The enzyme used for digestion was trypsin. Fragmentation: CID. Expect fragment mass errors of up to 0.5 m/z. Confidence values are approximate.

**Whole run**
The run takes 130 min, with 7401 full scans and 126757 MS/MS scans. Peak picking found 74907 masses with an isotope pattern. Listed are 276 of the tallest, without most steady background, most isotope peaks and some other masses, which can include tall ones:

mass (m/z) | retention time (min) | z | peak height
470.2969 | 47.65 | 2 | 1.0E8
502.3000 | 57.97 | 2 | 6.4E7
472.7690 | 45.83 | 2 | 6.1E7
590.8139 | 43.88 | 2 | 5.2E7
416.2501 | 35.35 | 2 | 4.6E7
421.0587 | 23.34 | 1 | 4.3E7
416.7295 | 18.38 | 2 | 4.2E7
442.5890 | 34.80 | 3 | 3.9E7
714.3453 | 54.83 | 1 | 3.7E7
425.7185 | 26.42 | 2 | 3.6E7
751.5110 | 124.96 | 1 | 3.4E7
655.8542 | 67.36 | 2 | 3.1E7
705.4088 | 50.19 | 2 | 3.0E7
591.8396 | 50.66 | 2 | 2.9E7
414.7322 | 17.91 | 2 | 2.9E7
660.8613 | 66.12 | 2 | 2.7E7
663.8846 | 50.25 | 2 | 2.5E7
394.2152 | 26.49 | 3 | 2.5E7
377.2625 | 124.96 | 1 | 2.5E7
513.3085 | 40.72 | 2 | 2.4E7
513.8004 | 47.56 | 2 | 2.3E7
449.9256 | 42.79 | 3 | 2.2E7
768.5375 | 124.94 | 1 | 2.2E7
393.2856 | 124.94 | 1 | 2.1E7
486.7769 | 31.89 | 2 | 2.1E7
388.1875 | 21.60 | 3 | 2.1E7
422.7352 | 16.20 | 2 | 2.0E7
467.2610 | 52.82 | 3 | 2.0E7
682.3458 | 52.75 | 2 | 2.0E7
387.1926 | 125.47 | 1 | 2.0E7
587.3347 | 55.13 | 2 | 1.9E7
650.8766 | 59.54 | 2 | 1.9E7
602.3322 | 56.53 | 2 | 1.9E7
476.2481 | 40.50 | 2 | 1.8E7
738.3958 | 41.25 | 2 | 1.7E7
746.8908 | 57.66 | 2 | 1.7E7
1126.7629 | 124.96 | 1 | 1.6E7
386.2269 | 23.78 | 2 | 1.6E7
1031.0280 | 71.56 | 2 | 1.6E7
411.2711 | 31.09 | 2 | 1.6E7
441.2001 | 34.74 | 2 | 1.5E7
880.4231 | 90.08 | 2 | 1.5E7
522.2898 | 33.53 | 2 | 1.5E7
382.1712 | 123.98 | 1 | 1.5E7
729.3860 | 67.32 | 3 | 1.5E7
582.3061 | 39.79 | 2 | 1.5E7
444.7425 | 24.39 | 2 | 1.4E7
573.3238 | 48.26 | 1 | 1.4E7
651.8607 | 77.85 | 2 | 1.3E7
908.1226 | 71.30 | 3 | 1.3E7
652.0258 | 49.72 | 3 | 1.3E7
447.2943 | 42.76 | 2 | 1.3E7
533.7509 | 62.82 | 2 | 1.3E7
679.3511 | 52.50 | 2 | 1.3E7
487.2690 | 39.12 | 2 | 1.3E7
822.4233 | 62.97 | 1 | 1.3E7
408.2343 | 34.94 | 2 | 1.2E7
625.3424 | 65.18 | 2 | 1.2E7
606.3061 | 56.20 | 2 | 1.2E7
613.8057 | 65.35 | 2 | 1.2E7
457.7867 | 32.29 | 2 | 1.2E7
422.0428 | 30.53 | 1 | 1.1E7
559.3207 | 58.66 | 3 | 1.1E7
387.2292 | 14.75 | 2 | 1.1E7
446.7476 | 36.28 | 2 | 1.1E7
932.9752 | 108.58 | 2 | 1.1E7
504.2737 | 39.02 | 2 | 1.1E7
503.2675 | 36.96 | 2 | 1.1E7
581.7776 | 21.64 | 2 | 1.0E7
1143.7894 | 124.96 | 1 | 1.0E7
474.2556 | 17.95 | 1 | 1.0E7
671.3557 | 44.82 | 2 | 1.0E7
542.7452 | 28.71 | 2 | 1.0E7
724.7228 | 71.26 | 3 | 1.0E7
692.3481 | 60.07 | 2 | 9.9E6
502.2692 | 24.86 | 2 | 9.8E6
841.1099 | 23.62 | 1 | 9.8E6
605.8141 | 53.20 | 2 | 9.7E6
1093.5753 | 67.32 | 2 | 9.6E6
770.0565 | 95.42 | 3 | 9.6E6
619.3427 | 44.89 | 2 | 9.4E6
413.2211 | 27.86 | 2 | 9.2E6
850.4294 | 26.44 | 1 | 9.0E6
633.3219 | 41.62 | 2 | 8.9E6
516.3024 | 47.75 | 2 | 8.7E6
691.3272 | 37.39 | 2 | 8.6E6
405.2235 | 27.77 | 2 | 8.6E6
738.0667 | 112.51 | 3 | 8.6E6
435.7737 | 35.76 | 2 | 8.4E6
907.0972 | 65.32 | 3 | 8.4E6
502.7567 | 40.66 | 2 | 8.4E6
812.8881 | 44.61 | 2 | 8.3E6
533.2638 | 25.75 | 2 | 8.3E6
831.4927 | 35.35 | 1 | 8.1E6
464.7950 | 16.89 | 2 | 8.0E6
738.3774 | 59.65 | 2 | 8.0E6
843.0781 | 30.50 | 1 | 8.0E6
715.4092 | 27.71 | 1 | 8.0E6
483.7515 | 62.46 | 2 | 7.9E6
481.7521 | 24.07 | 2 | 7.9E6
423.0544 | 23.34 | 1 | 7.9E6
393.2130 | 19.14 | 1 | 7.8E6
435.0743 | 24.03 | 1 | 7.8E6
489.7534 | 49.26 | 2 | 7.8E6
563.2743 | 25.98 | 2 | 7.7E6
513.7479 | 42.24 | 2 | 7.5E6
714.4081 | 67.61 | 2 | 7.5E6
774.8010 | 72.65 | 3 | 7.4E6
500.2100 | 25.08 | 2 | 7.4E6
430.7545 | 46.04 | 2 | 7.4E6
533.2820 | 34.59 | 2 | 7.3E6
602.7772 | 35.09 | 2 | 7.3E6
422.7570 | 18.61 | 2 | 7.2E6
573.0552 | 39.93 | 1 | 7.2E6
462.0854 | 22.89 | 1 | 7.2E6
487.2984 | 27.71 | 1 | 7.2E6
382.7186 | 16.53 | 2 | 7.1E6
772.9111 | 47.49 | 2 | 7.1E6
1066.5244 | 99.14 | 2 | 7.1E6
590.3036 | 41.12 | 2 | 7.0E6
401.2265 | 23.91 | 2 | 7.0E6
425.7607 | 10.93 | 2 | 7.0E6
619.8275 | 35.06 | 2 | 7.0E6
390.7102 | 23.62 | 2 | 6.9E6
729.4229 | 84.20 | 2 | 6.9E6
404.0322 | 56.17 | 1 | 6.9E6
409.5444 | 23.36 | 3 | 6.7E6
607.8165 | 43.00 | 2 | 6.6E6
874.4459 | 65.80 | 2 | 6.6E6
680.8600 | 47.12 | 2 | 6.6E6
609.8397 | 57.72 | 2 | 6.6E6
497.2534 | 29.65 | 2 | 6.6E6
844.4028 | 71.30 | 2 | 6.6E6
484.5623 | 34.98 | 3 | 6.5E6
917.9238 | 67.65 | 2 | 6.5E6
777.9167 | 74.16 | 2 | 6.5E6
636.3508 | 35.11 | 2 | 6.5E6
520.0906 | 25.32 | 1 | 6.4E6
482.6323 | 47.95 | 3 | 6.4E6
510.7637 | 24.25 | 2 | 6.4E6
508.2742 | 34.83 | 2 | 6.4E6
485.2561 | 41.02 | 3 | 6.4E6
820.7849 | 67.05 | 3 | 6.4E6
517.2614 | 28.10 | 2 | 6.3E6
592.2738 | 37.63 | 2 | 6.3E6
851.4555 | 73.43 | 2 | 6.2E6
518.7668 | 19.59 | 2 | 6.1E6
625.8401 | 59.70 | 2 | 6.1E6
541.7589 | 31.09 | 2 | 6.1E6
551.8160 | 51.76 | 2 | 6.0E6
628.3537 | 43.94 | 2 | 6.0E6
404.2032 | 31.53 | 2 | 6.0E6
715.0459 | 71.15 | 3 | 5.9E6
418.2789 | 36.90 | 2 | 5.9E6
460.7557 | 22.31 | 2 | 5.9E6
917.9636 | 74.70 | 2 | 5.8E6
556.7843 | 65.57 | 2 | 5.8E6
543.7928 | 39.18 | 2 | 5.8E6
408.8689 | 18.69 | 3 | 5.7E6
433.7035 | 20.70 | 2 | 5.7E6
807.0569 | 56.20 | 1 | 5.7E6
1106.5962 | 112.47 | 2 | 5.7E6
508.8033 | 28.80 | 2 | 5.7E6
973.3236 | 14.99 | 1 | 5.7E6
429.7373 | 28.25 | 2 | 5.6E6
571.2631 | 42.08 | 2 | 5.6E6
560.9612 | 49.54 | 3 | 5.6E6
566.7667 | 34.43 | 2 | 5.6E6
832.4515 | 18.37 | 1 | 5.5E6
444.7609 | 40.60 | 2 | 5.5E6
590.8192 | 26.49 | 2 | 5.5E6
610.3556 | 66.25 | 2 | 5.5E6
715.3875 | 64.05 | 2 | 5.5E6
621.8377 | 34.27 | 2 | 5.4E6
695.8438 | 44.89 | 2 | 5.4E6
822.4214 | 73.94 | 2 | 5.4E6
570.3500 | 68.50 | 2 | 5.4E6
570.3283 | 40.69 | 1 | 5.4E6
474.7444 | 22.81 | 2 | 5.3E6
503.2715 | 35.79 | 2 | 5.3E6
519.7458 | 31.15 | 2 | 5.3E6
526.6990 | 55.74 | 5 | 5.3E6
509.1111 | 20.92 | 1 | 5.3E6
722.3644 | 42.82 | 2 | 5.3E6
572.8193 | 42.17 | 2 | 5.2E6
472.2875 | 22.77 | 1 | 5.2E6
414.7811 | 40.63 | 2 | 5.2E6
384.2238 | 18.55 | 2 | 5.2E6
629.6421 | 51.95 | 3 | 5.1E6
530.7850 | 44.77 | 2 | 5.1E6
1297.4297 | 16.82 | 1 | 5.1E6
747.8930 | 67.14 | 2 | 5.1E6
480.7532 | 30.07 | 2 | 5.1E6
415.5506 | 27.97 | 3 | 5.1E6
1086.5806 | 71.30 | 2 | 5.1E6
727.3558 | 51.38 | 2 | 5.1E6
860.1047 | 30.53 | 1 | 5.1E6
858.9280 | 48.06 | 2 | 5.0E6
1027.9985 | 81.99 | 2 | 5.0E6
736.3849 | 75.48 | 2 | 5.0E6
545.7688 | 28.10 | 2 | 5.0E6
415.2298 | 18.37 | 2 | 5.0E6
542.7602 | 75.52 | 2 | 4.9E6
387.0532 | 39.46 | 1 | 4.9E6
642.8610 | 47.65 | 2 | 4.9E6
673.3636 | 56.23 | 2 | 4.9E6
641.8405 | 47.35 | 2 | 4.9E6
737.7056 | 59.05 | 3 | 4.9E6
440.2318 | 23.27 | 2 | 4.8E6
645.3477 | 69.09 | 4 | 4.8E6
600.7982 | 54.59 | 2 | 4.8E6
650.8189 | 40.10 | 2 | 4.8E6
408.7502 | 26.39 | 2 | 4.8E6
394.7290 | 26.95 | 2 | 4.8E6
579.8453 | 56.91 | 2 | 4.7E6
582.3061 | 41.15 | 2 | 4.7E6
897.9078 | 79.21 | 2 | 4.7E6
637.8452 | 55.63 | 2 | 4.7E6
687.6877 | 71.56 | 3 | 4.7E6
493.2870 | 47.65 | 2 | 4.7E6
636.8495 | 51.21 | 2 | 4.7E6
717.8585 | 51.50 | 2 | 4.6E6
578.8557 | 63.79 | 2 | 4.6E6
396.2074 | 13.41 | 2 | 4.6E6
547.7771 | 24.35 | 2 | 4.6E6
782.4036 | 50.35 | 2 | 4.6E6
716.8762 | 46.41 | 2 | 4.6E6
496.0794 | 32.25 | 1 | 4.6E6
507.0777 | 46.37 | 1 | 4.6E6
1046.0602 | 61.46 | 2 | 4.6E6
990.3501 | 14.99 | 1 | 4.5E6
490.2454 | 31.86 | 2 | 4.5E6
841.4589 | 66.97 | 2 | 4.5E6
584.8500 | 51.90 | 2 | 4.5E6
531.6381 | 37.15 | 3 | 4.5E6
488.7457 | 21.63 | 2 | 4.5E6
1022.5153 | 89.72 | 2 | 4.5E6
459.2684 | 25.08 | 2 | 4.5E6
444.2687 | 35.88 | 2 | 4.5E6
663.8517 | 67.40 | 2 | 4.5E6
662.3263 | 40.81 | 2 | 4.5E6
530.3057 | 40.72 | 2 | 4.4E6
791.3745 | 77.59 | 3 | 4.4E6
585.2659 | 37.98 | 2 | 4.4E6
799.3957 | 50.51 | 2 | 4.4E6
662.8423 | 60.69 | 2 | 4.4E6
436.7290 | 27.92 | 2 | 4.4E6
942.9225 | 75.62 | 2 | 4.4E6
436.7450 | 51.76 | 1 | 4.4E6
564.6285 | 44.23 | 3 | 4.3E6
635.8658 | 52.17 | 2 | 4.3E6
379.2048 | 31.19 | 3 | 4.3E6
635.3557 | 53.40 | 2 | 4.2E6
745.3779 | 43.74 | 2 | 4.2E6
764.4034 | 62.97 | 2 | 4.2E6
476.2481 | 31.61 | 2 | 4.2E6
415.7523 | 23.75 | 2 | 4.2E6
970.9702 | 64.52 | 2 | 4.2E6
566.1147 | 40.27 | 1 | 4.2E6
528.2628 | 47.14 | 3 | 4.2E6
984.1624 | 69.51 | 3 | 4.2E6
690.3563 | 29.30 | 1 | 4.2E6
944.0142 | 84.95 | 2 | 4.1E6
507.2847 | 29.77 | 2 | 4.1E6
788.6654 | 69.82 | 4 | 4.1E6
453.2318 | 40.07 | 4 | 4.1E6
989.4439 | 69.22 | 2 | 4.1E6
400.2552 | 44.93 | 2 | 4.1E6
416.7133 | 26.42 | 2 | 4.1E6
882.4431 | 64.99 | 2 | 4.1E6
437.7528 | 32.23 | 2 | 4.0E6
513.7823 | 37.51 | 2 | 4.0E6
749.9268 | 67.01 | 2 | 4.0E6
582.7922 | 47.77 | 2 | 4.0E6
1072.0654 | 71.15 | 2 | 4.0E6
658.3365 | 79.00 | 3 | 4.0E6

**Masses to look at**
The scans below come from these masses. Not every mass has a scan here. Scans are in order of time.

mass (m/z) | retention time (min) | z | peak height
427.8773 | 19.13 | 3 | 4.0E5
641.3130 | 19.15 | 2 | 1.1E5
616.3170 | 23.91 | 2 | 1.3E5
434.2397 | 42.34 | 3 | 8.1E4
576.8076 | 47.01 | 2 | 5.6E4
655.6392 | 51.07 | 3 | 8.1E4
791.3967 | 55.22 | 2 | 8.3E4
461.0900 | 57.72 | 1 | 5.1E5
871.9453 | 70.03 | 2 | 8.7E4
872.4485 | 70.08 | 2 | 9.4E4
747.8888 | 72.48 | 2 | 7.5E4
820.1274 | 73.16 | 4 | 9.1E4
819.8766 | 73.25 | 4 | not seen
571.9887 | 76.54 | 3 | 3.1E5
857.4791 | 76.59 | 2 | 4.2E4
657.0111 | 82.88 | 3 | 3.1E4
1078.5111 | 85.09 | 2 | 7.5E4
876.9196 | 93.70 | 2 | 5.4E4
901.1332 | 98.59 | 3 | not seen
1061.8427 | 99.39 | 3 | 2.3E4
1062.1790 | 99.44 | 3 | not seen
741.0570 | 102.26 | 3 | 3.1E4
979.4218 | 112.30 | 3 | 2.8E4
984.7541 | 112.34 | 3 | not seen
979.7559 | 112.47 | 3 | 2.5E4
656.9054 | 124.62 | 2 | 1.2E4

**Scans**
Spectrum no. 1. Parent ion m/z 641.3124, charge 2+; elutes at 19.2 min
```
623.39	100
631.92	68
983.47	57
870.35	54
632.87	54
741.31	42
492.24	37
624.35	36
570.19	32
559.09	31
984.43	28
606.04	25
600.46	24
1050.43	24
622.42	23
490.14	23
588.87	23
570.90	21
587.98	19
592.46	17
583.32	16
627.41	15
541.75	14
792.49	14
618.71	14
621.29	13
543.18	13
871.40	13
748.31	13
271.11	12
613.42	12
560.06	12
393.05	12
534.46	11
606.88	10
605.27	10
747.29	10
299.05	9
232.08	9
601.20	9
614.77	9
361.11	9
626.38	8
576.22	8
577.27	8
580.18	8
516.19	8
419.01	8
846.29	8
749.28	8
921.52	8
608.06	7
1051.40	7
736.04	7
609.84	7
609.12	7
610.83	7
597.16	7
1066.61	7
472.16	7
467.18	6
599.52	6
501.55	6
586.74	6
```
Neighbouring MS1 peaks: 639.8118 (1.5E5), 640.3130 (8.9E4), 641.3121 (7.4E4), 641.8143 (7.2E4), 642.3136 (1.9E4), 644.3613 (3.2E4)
Sequence: AAGVLENHEEGR
Match probability: 0.99
Identified fragments: [(232.08, "y2"), (271.11, "a4"), (299.05, "b4"), (361.11, "y3"), (472.16, "y4-H2O"), (490.14, "y4"), (492.24, "y8++"), (541.75, "y9++"), (570.19, "y10++"), (606.04, "y11++"), (627.41, "y5"), (631.92, "p-H2O++"), (741.31, "y6"), (792.49, "b8"), (870.35, "y7"), (871.40, "y7 isotope"), (921.52, "b9"), (983.47, "y8"), (984.43, "y8 isotope"), (1050.43, "b10"), (1051.40, "b10 isotope")]

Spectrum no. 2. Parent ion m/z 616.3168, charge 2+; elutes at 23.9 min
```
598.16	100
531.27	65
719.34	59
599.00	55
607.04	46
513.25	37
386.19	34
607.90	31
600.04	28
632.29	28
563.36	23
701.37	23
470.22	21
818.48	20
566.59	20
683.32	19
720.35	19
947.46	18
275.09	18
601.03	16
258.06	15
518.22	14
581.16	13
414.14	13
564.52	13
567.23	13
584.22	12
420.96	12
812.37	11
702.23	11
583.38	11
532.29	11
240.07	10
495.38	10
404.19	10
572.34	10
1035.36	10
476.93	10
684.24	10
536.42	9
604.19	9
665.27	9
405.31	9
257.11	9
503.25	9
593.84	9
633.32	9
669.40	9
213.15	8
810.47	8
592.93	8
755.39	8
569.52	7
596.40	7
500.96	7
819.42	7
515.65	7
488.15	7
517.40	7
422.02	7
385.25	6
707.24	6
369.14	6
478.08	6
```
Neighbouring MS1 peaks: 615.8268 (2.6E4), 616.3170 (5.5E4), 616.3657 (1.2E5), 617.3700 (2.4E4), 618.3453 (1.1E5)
Sequence: AAAAEVSTPSATR
Match probability: 0.99
Identified fragments: [(257.11, "a4"), (386.19, "a5"), (414.14, "b5"), (513.25, "b6"), (531.27, "y5"), (532.29, "y5 isotope"), (607.04, "p-H2O++"), (632.29, "y6"), (633.32, "y6 isotope"), (683.32, "b8-H2O"), (684.24, "b8-H2O isotope"), (701.37, "b8"), (702.23, "b8 isotope"), (719.34, "y7"), (720.35, "y7 isotope"), (818.48, "y8"), (819.42, "y8 isotope"), (947.46, "y9")]

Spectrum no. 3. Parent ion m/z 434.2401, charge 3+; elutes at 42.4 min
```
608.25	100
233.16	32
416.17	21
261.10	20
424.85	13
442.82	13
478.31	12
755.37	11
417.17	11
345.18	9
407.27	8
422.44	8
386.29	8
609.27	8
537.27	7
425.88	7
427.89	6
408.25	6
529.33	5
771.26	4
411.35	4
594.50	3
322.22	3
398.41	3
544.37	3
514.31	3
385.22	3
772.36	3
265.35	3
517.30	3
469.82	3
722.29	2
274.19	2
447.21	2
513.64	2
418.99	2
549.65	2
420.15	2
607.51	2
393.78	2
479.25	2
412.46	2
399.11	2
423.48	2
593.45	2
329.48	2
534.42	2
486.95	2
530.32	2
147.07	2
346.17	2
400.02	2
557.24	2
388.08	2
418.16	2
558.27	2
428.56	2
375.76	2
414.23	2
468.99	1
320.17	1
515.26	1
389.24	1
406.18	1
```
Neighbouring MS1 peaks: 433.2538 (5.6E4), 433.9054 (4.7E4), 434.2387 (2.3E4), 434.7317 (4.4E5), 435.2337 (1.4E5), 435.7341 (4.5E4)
Sequence: RDLEEQLAAVR isolated at M+1
Match probability: 0.99
Identified fragments: [(265.35, "y5++"), (274.19, "y2"), (322.22, "b5++"), (345.18, "y3"), (385.22, "b3"), (386.29, "b6++"), (393.78, "y7++"), (416.17, "y4"), (442.82, "b7++"), (478.31, "b8++"), (529.33, "y5"), (530.32, "y5 isotope"), (771.26, "b6"), (772.36, "b6 isotope")]

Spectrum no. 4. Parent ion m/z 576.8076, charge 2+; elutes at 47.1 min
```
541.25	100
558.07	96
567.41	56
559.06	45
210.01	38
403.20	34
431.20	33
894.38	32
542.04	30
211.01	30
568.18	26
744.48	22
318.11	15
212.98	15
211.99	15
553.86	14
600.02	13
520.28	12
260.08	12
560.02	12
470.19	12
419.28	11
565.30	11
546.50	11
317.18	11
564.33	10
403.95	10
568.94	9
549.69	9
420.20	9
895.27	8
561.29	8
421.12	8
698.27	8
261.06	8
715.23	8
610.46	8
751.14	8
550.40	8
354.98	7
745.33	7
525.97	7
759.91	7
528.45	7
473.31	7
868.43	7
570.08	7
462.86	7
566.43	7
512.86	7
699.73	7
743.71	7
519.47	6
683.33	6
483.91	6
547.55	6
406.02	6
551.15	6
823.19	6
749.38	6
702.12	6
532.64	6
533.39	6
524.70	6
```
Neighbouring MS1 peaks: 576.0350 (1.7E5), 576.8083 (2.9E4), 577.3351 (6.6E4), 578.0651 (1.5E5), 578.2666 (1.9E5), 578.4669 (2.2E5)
Sequence: YGGMGTLLVNK
Match probability: 0.90
Identified fragments: [(260.08, "b3-H2O"), (473.31, "y4"), (744.48, "y7"), (745.33, "y7 isotope")]

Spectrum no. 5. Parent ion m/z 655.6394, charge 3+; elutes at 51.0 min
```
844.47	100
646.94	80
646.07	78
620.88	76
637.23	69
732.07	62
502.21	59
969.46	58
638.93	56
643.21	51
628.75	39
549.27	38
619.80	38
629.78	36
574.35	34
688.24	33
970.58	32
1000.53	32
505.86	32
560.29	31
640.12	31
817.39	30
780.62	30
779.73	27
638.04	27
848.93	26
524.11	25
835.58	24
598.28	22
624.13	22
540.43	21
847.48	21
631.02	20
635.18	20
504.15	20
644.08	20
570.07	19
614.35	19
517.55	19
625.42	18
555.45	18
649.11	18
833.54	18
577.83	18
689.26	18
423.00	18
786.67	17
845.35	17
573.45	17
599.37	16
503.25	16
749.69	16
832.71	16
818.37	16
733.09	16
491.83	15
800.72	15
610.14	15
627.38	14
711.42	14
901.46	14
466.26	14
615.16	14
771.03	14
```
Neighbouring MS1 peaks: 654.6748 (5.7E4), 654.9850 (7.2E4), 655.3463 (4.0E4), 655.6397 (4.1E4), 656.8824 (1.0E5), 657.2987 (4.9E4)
Sequence: LYEGAYHSILEGEPDDR isolated at M+1
Match probability: 0.99
Identified fragments: [(502.21, "y4"), (503.25, "y4 isotope"), (574.35, "b10++"), (638.93, "b11++"), (688.24, "y6"), (689.26, "y6 isotope"), (732.07, "b13++"), (780.62, "b14++"), (817.39, "y7"), (818.37, "y7 isotope"), (844.47, "y15++")]

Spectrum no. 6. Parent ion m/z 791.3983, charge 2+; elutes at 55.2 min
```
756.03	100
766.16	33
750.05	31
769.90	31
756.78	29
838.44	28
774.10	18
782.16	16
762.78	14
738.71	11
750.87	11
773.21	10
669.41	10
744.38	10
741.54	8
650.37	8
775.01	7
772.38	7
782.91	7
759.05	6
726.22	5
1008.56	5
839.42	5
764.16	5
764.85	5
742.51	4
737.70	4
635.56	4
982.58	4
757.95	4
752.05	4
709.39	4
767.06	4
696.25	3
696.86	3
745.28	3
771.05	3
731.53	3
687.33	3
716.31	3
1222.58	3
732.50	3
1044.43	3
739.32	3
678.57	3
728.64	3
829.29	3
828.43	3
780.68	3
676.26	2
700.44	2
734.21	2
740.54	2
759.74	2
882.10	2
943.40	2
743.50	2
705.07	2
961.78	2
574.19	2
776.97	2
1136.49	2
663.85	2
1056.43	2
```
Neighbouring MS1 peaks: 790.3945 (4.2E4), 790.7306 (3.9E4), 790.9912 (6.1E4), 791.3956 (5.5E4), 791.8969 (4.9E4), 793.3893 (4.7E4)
Sequence: LC(+57.02)TAQGIPFAYGAGR
Match probability: 0.25
Next best: anything else (confidence 0.75)
Identified fragments: [(574.19, "b5"), (741.54, "y7"), (742.51, "y7 isotope"), (744.38, "b7"), (745.28, "b7 isotope"), (838.44, "y8"), (839.42, "y8 isotope"), (1008.56, "y10"), (1222.58, "b11")]

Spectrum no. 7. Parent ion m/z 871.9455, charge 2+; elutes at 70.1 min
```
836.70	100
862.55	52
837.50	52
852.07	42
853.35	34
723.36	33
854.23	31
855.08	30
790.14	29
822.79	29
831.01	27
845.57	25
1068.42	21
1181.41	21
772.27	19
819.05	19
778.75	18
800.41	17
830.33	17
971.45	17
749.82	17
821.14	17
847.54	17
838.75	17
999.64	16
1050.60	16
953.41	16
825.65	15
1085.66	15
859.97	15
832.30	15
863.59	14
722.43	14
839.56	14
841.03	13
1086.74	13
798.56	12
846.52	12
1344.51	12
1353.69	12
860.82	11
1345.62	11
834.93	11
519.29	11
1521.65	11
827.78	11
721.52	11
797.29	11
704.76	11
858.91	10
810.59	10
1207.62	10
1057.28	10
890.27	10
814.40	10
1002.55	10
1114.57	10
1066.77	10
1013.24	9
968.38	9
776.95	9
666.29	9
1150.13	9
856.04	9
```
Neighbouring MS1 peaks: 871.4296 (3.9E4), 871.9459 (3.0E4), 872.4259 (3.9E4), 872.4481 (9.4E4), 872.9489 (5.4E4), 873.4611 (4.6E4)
Sequence: VSVLYLDTEGFESVGK
Match probability: 0.99
Identified fragments: [(519.29, "y5"), (666.29, "y6"), (723.36, "y7"), (772.27, "b7-H2O"), (778.75, "y14++"), (790.14, "b7"), (852.07, "y8"), (862.55, "p-H2O++"), (953.41, "y9"), (1068.42, "y10"), (1181.41, "y11"), (1344.51, "y12"), (1345.62, "y12 isotope"), (1353.69, "b12"), (1521.65, "b14-H2O")]

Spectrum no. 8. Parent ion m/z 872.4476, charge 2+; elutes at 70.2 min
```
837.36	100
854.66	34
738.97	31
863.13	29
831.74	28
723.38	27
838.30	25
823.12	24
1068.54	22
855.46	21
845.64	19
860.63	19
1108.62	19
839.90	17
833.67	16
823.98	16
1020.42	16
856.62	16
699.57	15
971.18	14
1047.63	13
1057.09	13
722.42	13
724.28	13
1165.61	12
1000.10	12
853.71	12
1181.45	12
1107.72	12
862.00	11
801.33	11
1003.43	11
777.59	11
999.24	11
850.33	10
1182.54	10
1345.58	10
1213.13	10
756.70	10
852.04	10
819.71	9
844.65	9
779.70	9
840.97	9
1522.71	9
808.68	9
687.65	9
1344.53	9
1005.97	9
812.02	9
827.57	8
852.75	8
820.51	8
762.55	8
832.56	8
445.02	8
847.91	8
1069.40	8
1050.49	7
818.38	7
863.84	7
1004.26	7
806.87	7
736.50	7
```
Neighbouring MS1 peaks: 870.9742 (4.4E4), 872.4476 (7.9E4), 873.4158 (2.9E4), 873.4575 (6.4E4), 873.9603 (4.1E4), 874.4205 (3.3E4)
Sequence: VSVLYLDTEGFESVGK isolated at M+1
Match probability: 0.85
Next best: anything else (confidence 0.15)
Identified fragments: [(723.38, "y7"), (724.28, "y7 isotope"), (762.55, "a7"), (863.13, "p-H2O++"), (1020.42, "b9"), (1050.49, "y10-H2O"), (1068.54, "y10"), (1069.40, "y10 isotope"), (1181.45, "y11"), (1182.54, "y11 isotope"), (1344.53, "y12")]

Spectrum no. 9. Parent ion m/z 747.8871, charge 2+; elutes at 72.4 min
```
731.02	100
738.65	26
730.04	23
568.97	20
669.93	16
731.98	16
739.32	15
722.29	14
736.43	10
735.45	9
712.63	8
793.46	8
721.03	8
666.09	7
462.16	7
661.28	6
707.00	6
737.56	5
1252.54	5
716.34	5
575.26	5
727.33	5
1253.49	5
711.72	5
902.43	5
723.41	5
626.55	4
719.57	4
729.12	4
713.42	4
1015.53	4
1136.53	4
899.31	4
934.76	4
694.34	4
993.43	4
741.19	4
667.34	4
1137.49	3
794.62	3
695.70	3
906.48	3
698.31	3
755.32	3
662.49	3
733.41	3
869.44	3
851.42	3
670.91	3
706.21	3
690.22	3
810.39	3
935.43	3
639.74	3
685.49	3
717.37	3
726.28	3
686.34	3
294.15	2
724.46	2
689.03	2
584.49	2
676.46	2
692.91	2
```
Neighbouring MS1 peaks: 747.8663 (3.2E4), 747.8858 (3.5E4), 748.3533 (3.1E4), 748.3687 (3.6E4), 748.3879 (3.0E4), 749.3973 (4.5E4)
Sequence: EIGSDSLAFLSLDK
Match probability: 0.99
Identified fragments: [(462.16, "y4"), (575.26, "y5"), (722.29, "y6"), (723.41, "y6 isotope"), (738.65, "p-H2O++"), (755.32, "b8-H2O"), (793.46, "y7"), (794.62, "y7 isotope"), (902.43, "b9-H2O"), (906.48, "y8"), (993.43, "y9"), (1015.53, "b10-H2O"), (1252.54, "y12"), (1253.49, "y12 isotope")]

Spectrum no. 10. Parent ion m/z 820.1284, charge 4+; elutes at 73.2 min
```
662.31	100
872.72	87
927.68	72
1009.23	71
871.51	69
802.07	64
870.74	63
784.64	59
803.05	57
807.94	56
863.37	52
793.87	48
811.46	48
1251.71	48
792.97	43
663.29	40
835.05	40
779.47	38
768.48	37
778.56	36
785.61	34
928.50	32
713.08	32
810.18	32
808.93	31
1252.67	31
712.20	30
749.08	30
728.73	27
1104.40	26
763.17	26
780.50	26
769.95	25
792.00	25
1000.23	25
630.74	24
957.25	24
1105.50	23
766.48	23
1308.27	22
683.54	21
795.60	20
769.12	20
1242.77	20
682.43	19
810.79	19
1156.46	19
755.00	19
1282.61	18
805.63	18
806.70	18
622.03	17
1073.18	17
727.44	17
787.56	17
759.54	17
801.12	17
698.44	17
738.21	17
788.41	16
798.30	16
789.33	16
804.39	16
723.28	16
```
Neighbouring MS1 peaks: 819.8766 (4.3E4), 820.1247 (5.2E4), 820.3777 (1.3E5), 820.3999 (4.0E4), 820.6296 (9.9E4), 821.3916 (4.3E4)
Sequence: EHPEYVENDFYITGESYAGHYIPAFATR isolated at M+1
Match probability: 0.90
Identified fragments: [(630.74, "b10++"), (662.31, "y6"), (663.29, "y6 isotope"), (712.20, "b11++"), (727.44, "y13++ or a6"), (769.12, "b12++"), (792.00, "y14++"), (870.74, "y16++"), (872.72, "b22+++"), (927.68, "y17++"), (1009.23, "y18++"), (1073.18, "b18++"), (1251.71, "b21++"), (1308.27, "b22++")]

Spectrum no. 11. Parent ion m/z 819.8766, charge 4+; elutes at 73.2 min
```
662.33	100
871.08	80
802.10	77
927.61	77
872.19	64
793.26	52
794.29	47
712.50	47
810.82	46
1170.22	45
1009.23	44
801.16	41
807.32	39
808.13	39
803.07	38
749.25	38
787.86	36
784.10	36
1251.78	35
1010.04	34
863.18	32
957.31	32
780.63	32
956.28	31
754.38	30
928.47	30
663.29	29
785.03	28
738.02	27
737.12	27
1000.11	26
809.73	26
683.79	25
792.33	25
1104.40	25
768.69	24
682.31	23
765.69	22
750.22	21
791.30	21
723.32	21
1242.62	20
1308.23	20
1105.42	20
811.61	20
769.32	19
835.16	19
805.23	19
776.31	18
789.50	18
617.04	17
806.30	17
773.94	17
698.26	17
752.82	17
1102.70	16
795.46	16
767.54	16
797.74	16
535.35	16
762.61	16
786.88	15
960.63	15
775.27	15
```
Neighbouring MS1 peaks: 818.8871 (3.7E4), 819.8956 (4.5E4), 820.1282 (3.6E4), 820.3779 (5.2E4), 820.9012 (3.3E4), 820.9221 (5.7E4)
Sequence: EHPEYVENDFYITGESYAGHYIPAFATR
Match probability: 0.90
Identified fragments: [(662.33, "y6"), (663.29, "y6 isotope"), (712.50, "b11++"), (775.27, "y7"), (780.63, "b20+++"), (871.08, "y16++"), (927.61, "y17++"), (956.28, "b16++"), (1009.23, "y18++"), (1170.22, "b20++"), (1242.62, "b21-H2O++ or b10-H2O"), (1251.78, "b21++"), (1308.23, "b22++")]

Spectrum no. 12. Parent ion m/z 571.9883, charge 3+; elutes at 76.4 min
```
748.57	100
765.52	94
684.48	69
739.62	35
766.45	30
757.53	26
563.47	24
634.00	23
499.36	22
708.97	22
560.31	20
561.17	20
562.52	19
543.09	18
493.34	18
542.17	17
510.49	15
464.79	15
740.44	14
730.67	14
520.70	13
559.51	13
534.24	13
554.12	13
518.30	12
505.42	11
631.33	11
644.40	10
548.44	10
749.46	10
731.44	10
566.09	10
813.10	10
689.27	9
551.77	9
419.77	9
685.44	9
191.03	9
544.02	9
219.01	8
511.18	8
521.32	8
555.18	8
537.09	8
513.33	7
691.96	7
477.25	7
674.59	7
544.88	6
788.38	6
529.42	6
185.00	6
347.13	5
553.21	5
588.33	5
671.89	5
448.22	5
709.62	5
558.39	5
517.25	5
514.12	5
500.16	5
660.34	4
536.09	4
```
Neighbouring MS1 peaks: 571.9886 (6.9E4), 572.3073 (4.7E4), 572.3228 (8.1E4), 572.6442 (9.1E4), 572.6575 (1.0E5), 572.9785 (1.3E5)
Sequence: AFQTILSDIHQIISK
Match probability: 0.99
Identified fragments: [(191.03, "a2"), (219.01, "b2"), (419.77, "y7++"), (448.22, "b4"), (477.25, "y8++"), (520.70, "y9++"), (566.09, "p-H2O+++"), (588.33, "y5"), (634.00, "y11++"), (684.48, "y12++ or b12++"), (739.62, "y13-H2O++"), (748.57, "y13++")]

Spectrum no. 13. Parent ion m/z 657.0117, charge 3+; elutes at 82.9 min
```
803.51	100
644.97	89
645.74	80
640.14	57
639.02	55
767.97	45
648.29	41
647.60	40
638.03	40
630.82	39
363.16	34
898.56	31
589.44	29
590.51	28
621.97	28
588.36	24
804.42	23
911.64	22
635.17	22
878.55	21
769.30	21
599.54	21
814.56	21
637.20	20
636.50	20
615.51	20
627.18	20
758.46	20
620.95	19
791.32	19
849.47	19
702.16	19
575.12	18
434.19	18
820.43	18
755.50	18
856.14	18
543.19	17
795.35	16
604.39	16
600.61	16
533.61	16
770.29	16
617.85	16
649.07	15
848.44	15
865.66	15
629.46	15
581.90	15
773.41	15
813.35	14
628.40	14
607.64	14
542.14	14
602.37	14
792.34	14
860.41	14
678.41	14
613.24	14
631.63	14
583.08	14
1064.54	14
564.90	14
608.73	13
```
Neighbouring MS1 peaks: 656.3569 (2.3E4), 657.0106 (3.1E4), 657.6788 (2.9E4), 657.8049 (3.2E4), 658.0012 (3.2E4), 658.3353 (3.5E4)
Sequence: ATGVTYTITGVIEEVADTK isolated at M+1
Match probability: 0.99
Identified fragments: [(363.16, "y3"), (434.19, "y4"), (589.44, "b12++"), (638.03, "y12++"), (644.97, "b13-H2O++"), (767.97, "b15++"), (773.41, "y7-H2O"), (791.32, "y7"), (803.51, "b16++"), (820.43, "y15++"), (898.56, "y17++"), (911.64, "b18++"), (1064.54, "b11")]

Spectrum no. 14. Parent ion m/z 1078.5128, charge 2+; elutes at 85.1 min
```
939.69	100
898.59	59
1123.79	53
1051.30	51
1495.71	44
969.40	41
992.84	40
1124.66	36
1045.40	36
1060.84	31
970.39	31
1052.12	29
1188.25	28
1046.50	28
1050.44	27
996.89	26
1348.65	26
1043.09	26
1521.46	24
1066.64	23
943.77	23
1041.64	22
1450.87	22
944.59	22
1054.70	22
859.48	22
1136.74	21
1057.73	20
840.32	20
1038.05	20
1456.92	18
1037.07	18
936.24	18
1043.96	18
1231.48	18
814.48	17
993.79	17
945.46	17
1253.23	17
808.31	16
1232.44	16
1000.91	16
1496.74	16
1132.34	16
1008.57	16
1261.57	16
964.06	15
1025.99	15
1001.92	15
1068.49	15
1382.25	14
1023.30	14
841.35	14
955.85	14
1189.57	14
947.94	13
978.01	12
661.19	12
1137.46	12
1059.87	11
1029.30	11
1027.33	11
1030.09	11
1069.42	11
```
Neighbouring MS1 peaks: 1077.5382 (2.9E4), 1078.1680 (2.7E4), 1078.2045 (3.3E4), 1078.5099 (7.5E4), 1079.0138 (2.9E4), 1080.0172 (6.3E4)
Sequence: YDPDGIFSSEWSDQVLGIK
Match probability: 0.90
Identified fragments: [(661.19, "b6"), (808.31, "b7"), (859.48, "y8"), (939.69, "y17++"), (1045.40, "y9"), (1046.50, "y9 isotope"), (1261.57, "y11"), (1348.65, "y12"), (1495.71, "y13"), (1496.74, "y13 isotope")]

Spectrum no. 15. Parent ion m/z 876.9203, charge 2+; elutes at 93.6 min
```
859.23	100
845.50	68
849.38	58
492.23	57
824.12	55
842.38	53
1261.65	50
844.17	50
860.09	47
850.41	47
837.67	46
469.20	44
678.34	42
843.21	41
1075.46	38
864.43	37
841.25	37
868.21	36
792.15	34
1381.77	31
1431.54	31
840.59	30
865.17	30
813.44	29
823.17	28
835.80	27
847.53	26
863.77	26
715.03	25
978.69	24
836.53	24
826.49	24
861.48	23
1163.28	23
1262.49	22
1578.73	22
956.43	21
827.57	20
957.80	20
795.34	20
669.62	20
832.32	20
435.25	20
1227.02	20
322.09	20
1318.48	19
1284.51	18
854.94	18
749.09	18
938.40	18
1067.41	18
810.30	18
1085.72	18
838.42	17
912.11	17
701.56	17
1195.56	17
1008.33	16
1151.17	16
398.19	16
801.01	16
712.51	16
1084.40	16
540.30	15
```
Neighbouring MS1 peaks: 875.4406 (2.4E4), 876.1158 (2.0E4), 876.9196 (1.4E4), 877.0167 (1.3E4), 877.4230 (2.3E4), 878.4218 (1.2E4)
Sequence: (+42.01)-AAAAAAAEQDYWGLFR
Match probability: 0.99
Identified fragments: [(322.09, "y2"), (398.19, "b5"), (435.25, "y3"), (469.20, "b6"), (492.23, "y4"), (540.30, "b7"), (678.34, "y5"), (841.25, "y6"), (868.21, "p-H2O++"), (938.40, "y7-H2O"), (956.43, "y7"), (1067.41, "y8-NH3"), (1075.46, "b11"), (1084.40, "y8"), (1195.56, "y9-H2O"), (1261.65, "b12"), (1262.49, "b12 isotope"), (1284.51, "y10"), (1318.48, "b13"), (1431.54, "b14"), (1578.73, "b15")]

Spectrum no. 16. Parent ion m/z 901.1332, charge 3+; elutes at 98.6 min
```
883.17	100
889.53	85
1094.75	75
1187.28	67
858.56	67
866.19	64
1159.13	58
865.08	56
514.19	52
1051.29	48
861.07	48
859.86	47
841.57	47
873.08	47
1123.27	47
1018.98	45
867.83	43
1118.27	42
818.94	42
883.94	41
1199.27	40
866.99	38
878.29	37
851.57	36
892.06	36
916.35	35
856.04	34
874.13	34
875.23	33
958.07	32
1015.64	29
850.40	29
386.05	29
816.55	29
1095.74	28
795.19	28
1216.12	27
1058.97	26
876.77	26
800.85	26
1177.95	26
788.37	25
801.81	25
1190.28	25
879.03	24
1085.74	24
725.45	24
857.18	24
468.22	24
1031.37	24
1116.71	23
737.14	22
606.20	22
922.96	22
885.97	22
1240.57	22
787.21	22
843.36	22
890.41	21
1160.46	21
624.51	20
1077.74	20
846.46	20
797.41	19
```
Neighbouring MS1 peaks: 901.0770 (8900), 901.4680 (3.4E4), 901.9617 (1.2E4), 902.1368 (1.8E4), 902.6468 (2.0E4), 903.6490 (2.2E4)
Sequence: GEAEGLHALAEQVVQVVLADASGAGGPR
Match probability: 0.90
Identified fragments: [(386.05, "y4"), (514.19, "y6"), (787.21, "y9"), (816.55, "b16++"), (850.40, "a9"), (858.56, "y10"), (866.19, "b17++"), (878.29, "b9"), (922.96, "b18++"), (958.07, "b19++"), (1015.64, "b20++"), (1051.29, "b21++"), (1085.74, "b22-H2O++"), (1094.75, "b22++"), (1123.27, "b23++"), (1187.28, "b25++")]

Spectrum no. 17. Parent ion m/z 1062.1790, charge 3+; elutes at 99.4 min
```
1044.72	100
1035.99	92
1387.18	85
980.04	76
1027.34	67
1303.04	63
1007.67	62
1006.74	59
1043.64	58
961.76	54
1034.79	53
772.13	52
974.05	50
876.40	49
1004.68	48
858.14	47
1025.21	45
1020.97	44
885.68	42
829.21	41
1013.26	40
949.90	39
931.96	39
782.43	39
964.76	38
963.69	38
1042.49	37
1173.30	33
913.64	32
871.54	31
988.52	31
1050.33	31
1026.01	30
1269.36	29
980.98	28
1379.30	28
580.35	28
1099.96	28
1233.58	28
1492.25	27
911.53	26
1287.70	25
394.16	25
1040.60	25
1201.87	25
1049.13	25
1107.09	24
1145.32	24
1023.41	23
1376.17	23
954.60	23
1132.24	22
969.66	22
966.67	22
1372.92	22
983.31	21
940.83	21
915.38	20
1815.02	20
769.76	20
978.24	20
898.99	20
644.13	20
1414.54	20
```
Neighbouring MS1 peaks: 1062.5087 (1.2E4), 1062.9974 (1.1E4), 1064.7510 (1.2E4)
Sequence: LIGSGQTNTLANVC(+57.02)NLLGALMMEDSSVC(+57.02)SK isolated at M+1
Match probability: 0.70
Next best: LIGSGQTN(+0.98)TLANVC(+57.02)NLLGALMMEDSSVC(+57.02)SK (confidence 0.15); anything else (confidence 0.15)
Identified fragments for the first candidate: [(394.16, "y3"), (580.35, "y5"), (644.13, "y11++"), (782.43, "y7"), (829.21, "b16++"), (885.68, "b17++"), (911.53, "y8"), (940.83, "b19-H2O++"), (949.90, "b19++"), (1007.67, "y18++"), (1042.49, "y9"), (1099.96, "y20++"), (1173.30, "y10"), (1201.87, "b23++"), (1303.04, "b25++"), (1414.54, "y13")]

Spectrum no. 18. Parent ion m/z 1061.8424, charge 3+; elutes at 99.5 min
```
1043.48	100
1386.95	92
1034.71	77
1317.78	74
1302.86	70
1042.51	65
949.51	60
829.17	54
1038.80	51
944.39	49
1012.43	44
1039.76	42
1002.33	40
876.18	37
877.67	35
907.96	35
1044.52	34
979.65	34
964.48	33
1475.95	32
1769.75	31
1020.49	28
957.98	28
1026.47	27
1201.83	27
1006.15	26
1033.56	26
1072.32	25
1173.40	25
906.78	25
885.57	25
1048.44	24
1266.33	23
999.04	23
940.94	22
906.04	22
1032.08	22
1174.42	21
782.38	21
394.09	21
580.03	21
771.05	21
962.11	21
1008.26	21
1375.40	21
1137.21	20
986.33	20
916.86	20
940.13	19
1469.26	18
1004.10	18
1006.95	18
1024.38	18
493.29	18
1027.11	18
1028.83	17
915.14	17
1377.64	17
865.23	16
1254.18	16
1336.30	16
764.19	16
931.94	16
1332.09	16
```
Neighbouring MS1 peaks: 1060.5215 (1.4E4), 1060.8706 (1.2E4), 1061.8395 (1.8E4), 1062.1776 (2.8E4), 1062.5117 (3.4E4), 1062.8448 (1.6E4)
Sequence: LIGSGQTNTLANVC(+57.02)NLLGALMMEDSSVC(+57.02)SK
Match probability: 0.90
Identified fragments: [(394.09, "y3"), (493.29, "y4"), (580.03, "y5"), (782.38, "y7"), (829.17, "b16++"), (877.67, "y16++"), (885.57, "b17++"), (949.51, "b19++"), (957.98, "y17++"), (1006.15, "b20++"), (1024.38, "y9-H2O"), (1042.51, "y9"), (1137.21, "b22++"), (1173.40, "y10"), (1174.42, "y10 isotope"), (1201.83, "b23++"), (1302.86, "b25++"), (1386.95, "b27-H2O++"), (1475.95, "b28++"), (1769.75, "b17")]

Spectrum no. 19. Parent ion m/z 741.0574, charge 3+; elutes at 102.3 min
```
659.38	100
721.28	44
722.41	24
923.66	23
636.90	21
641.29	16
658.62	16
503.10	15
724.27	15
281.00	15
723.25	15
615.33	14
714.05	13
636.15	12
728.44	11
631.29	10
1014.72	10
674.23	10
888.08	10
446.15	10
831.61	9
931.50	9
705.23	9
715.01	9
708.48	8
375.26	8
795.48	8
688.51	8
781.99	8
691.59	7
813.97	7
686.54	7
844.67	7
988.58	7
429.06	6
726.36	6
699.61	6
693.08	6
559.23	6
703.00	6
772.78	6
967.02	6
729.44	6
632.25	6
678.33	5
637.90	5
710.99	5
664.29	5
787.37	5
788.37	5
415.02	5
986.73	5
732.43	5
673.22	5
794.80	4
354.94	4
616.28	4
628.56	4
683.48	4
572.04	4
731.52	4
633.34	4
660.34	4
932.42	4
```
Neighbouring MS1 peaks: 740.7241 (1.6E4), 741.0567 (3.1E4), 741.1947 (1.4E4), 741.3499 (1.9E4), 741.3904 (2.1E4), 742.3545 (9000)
Sequence: APADYLPLFETAGSEVLASLR isolated at M+1
Match probability: 0.90
Identified fragments: [(375.26, "y3"), (446.15, "y4"), (631.29, "b6"), (632.25, "b6 isotope"), (641.29, "y6-NH3"), (658.62, "y6"), (674.23, "b13++"), (708.48, "b14-H2O++"), (728.44, "b7"), (729.44, "b7 isotope"), (781.99, "b15++"), (787.37, "y7"), (795.48, "y15++"), (831.61, "b16++"), (888.08, "b17++"), (923.66, "b18++"), (931.50, "y9"), (932.42, "y9 isotope"), (967.02, "b19++"), (988.58, "b9"), (1014.72, "b20-H2O++")]

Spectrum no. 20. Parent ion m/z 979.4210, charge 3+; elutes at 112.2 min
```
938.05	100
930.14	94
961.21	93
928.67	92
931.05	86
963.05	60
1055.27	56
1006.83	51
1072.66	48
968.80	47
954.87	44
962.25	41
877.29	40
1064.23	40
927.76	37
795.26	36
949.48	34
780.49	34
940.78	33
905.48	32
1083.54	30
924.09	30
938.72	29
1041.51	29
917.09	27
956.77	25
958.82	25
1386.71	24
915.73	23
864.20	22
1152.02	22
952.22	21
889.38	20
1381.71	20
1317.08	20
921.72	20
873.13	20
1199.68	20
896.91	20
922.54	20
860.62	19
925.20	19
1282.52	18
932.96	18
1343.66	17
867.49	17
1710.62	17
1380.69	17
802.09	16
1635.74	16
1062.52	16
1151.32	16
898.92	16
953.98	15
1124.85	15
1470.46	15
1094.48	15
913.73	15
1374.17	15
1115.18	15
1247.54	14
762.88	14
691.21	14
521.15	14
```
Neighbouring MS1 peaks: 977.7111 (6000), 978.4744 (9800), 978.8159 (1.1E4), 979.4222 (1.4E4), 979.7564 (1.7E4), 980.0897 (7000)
Sequence: DEEEDMEALLDTYVMGIGEADAFSER isolated at M+1
Match probability: 0.90
Identified fragments: [(521.15, "y4-NH3"), (691.21, "y13++"), (795.26, "y7"), (921.72, "b16++"), (924.09, "y8"), (925.20, "y8 isotope"), (968.80, "b17-H2O++"), (1006.83, "b18++"), (1094.48, "y10"), (1151.32, "y11"), (1199.68, "b22++"), (1282.52, "y12"), (1381.71, "y13")]

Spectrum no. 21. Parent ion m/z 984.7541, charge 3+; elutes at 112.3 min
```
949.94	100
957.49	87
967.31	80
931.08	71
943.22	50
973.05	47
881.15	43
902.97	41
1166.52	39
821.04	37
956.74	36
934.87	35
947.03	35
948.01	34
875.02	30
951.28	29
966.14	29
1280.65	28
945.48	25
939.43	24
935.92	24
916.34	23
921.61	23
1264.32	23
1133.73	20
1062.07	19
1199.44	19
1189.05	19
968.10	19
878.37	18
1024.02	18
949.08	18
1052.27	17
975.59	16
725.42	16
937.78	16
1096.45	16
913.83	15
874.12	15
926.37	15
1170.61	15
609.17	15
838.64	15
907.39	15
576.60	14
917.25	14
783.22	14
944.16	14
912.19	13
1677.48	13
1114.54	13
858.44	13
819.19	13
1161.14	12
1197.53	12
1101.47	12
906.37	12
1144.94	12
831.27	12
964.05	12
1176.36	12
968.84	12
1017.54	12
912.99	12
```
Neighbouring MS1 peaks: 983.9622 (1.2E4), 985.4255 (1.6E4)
Sequence: DEEEDMEALLDTYVM(+15.99)GIGEADAFSER isolated at M+1
Match probability: 0.30
Next best: anything else (confidence 0.70)
Identified fragments: [(609.17, "y5"), (831.27, "y15++"), (878.37, "b7"), (906.37, "y8-H2O"), (907.39, "y8-NH3"), (945.48, "y17++"), (1114.54, "b20++"), (1280.65, "y12-H2O or y23-H2O++")]

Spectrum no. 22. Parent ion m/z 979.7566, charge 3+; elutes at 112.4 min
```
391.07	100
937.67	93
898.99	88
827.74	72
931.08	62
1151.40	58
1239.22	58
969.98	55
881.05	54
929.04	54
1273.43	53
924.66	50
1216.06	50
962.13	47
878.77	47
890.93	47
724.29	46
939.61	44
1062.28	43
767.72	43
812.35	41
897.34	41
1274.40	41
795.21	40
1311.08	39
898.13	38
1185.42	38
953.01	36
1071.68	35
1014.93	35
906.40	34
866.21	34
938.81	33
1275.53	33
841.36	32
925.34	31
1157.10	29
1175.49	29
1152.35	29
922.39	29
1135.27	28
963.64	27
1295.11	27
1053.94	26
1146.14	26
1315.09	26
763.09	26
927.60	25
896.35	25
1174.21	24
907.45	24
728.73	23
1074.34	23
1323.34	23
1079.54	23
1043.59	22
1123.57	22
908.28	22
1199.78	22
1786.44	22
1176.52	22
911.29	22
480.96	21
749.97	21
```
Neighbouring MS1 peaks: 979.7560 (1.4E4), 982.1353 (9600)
Sequence: DEEEDMEALLDTYVMGIGEADAFSER isolated at M+2
Match probability: 0.90
Identified fragments: [(391.07, "y3"), (724.29, "y6"), (795.21, "y7"), (827.74, "b14++"), (881.05, "y16++"), (937.67, "y17++"), (1062.28, "b9"), (1151.40, "y11"), (1152.35, "y11 isotope"), (1175.49, "b10"), (1176.52, "b10 isotope"), (1199.78, "b22++"), (1273.43, "b23++")]

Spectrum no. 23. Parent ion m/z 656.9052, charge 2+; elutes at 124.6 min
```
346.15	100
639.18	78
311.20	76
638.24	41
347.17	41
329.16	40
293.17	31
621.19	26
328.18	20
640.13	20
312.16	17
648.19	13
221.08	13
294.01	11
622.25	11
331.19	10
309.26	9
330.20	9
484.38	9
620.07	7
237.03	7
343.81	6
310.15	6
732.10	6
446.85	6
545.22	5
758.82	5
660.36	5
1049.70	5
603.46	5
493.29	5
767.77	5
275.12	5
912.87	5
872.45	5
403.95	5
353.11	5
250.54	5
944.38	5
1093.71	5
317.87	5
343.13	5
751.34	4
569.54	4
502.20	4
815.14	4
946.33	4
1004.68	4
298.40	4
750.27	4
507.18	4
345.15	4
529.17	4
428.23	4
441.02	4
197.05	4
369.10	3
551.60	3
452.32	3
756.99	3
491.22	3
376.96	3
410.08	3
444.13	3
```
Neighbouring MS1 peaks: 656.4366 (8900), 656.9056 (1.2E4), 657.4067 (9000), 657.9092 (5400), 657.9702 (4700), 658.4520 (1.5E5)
Sequence: no reliable match

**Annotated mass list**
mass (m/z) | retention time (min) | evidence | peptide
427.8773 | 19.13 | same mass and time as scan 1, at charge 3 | AAGVLENHEEGR
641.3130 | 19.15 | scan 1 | AAGVLENHEEGR
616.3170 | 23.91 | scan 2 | AAAAEVSTPSATR
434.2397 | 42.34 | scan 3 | RDLEEQLAAVR isolated at M+1
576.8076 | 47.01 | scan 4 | YGGMGTLLVNK
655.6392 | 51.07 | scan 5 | LYEGAYHSILEGEPDDR isolated at M+1
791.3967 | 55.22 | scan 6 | LC(+57.02)TAQGIPFAYGAGR (only a guess)
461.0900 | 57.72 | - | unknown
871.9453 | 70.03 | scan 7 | VSVLYLDTEGFESVGK
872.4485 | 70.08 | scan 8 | VSVLYLDTEGFESVGK isolated at M+1
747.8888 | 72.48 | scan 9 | EIGSDSLAFLSLDK
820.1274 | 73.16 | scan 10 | EHPEYVENDFYITGESYAGHYIPAFATR isolated at M+1
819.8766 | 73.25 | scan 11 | EHPEYVENDFYITGESYAGHYIPAFATR
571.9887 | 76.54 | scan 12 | AFQTILSDIHQIISK
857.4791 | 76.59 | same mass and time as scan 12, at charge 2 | AFQTILSDIHQIISK
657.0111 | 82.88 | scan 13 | ATGVTYTITGVIEEVADTK isolated at M+1
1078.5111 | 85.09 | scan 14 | YDPDGIFSSEWSDQVLGIK
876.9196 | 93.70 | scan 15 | (+42.01)-AAAAAAAEQDYWGLFR
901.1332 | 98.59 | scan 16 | GEAEGLHALAEQVVQVVLADASGAGGPR
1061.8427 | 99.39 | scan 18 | LIGSGQTNTLANVC(+57.02)NLLGALMMEDSSVC(+57.02)SK
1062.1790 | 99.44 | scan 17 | LIGSGQTNTLANVC(+57.02)NLLGALMMEDSSVC(+57.02)SK isolated at M+1 (uncertain)
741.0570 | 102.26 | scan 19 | APADYLPLFETAGSEVLASLR isolated at M+1
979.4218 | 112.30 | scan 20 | DEEEDMEALLDTYVMGIGEADAFSER isolated at M+1
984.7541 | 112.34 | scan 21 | DEEEDMEALLDTYVM(+15.99)GIGEADAFSER isolated at M+1 (only a guess)
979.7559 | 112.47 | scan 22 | DEEEDMEALLDTYVMGIGEADAFSER isolated at M+2
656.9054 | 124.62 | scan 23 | unknown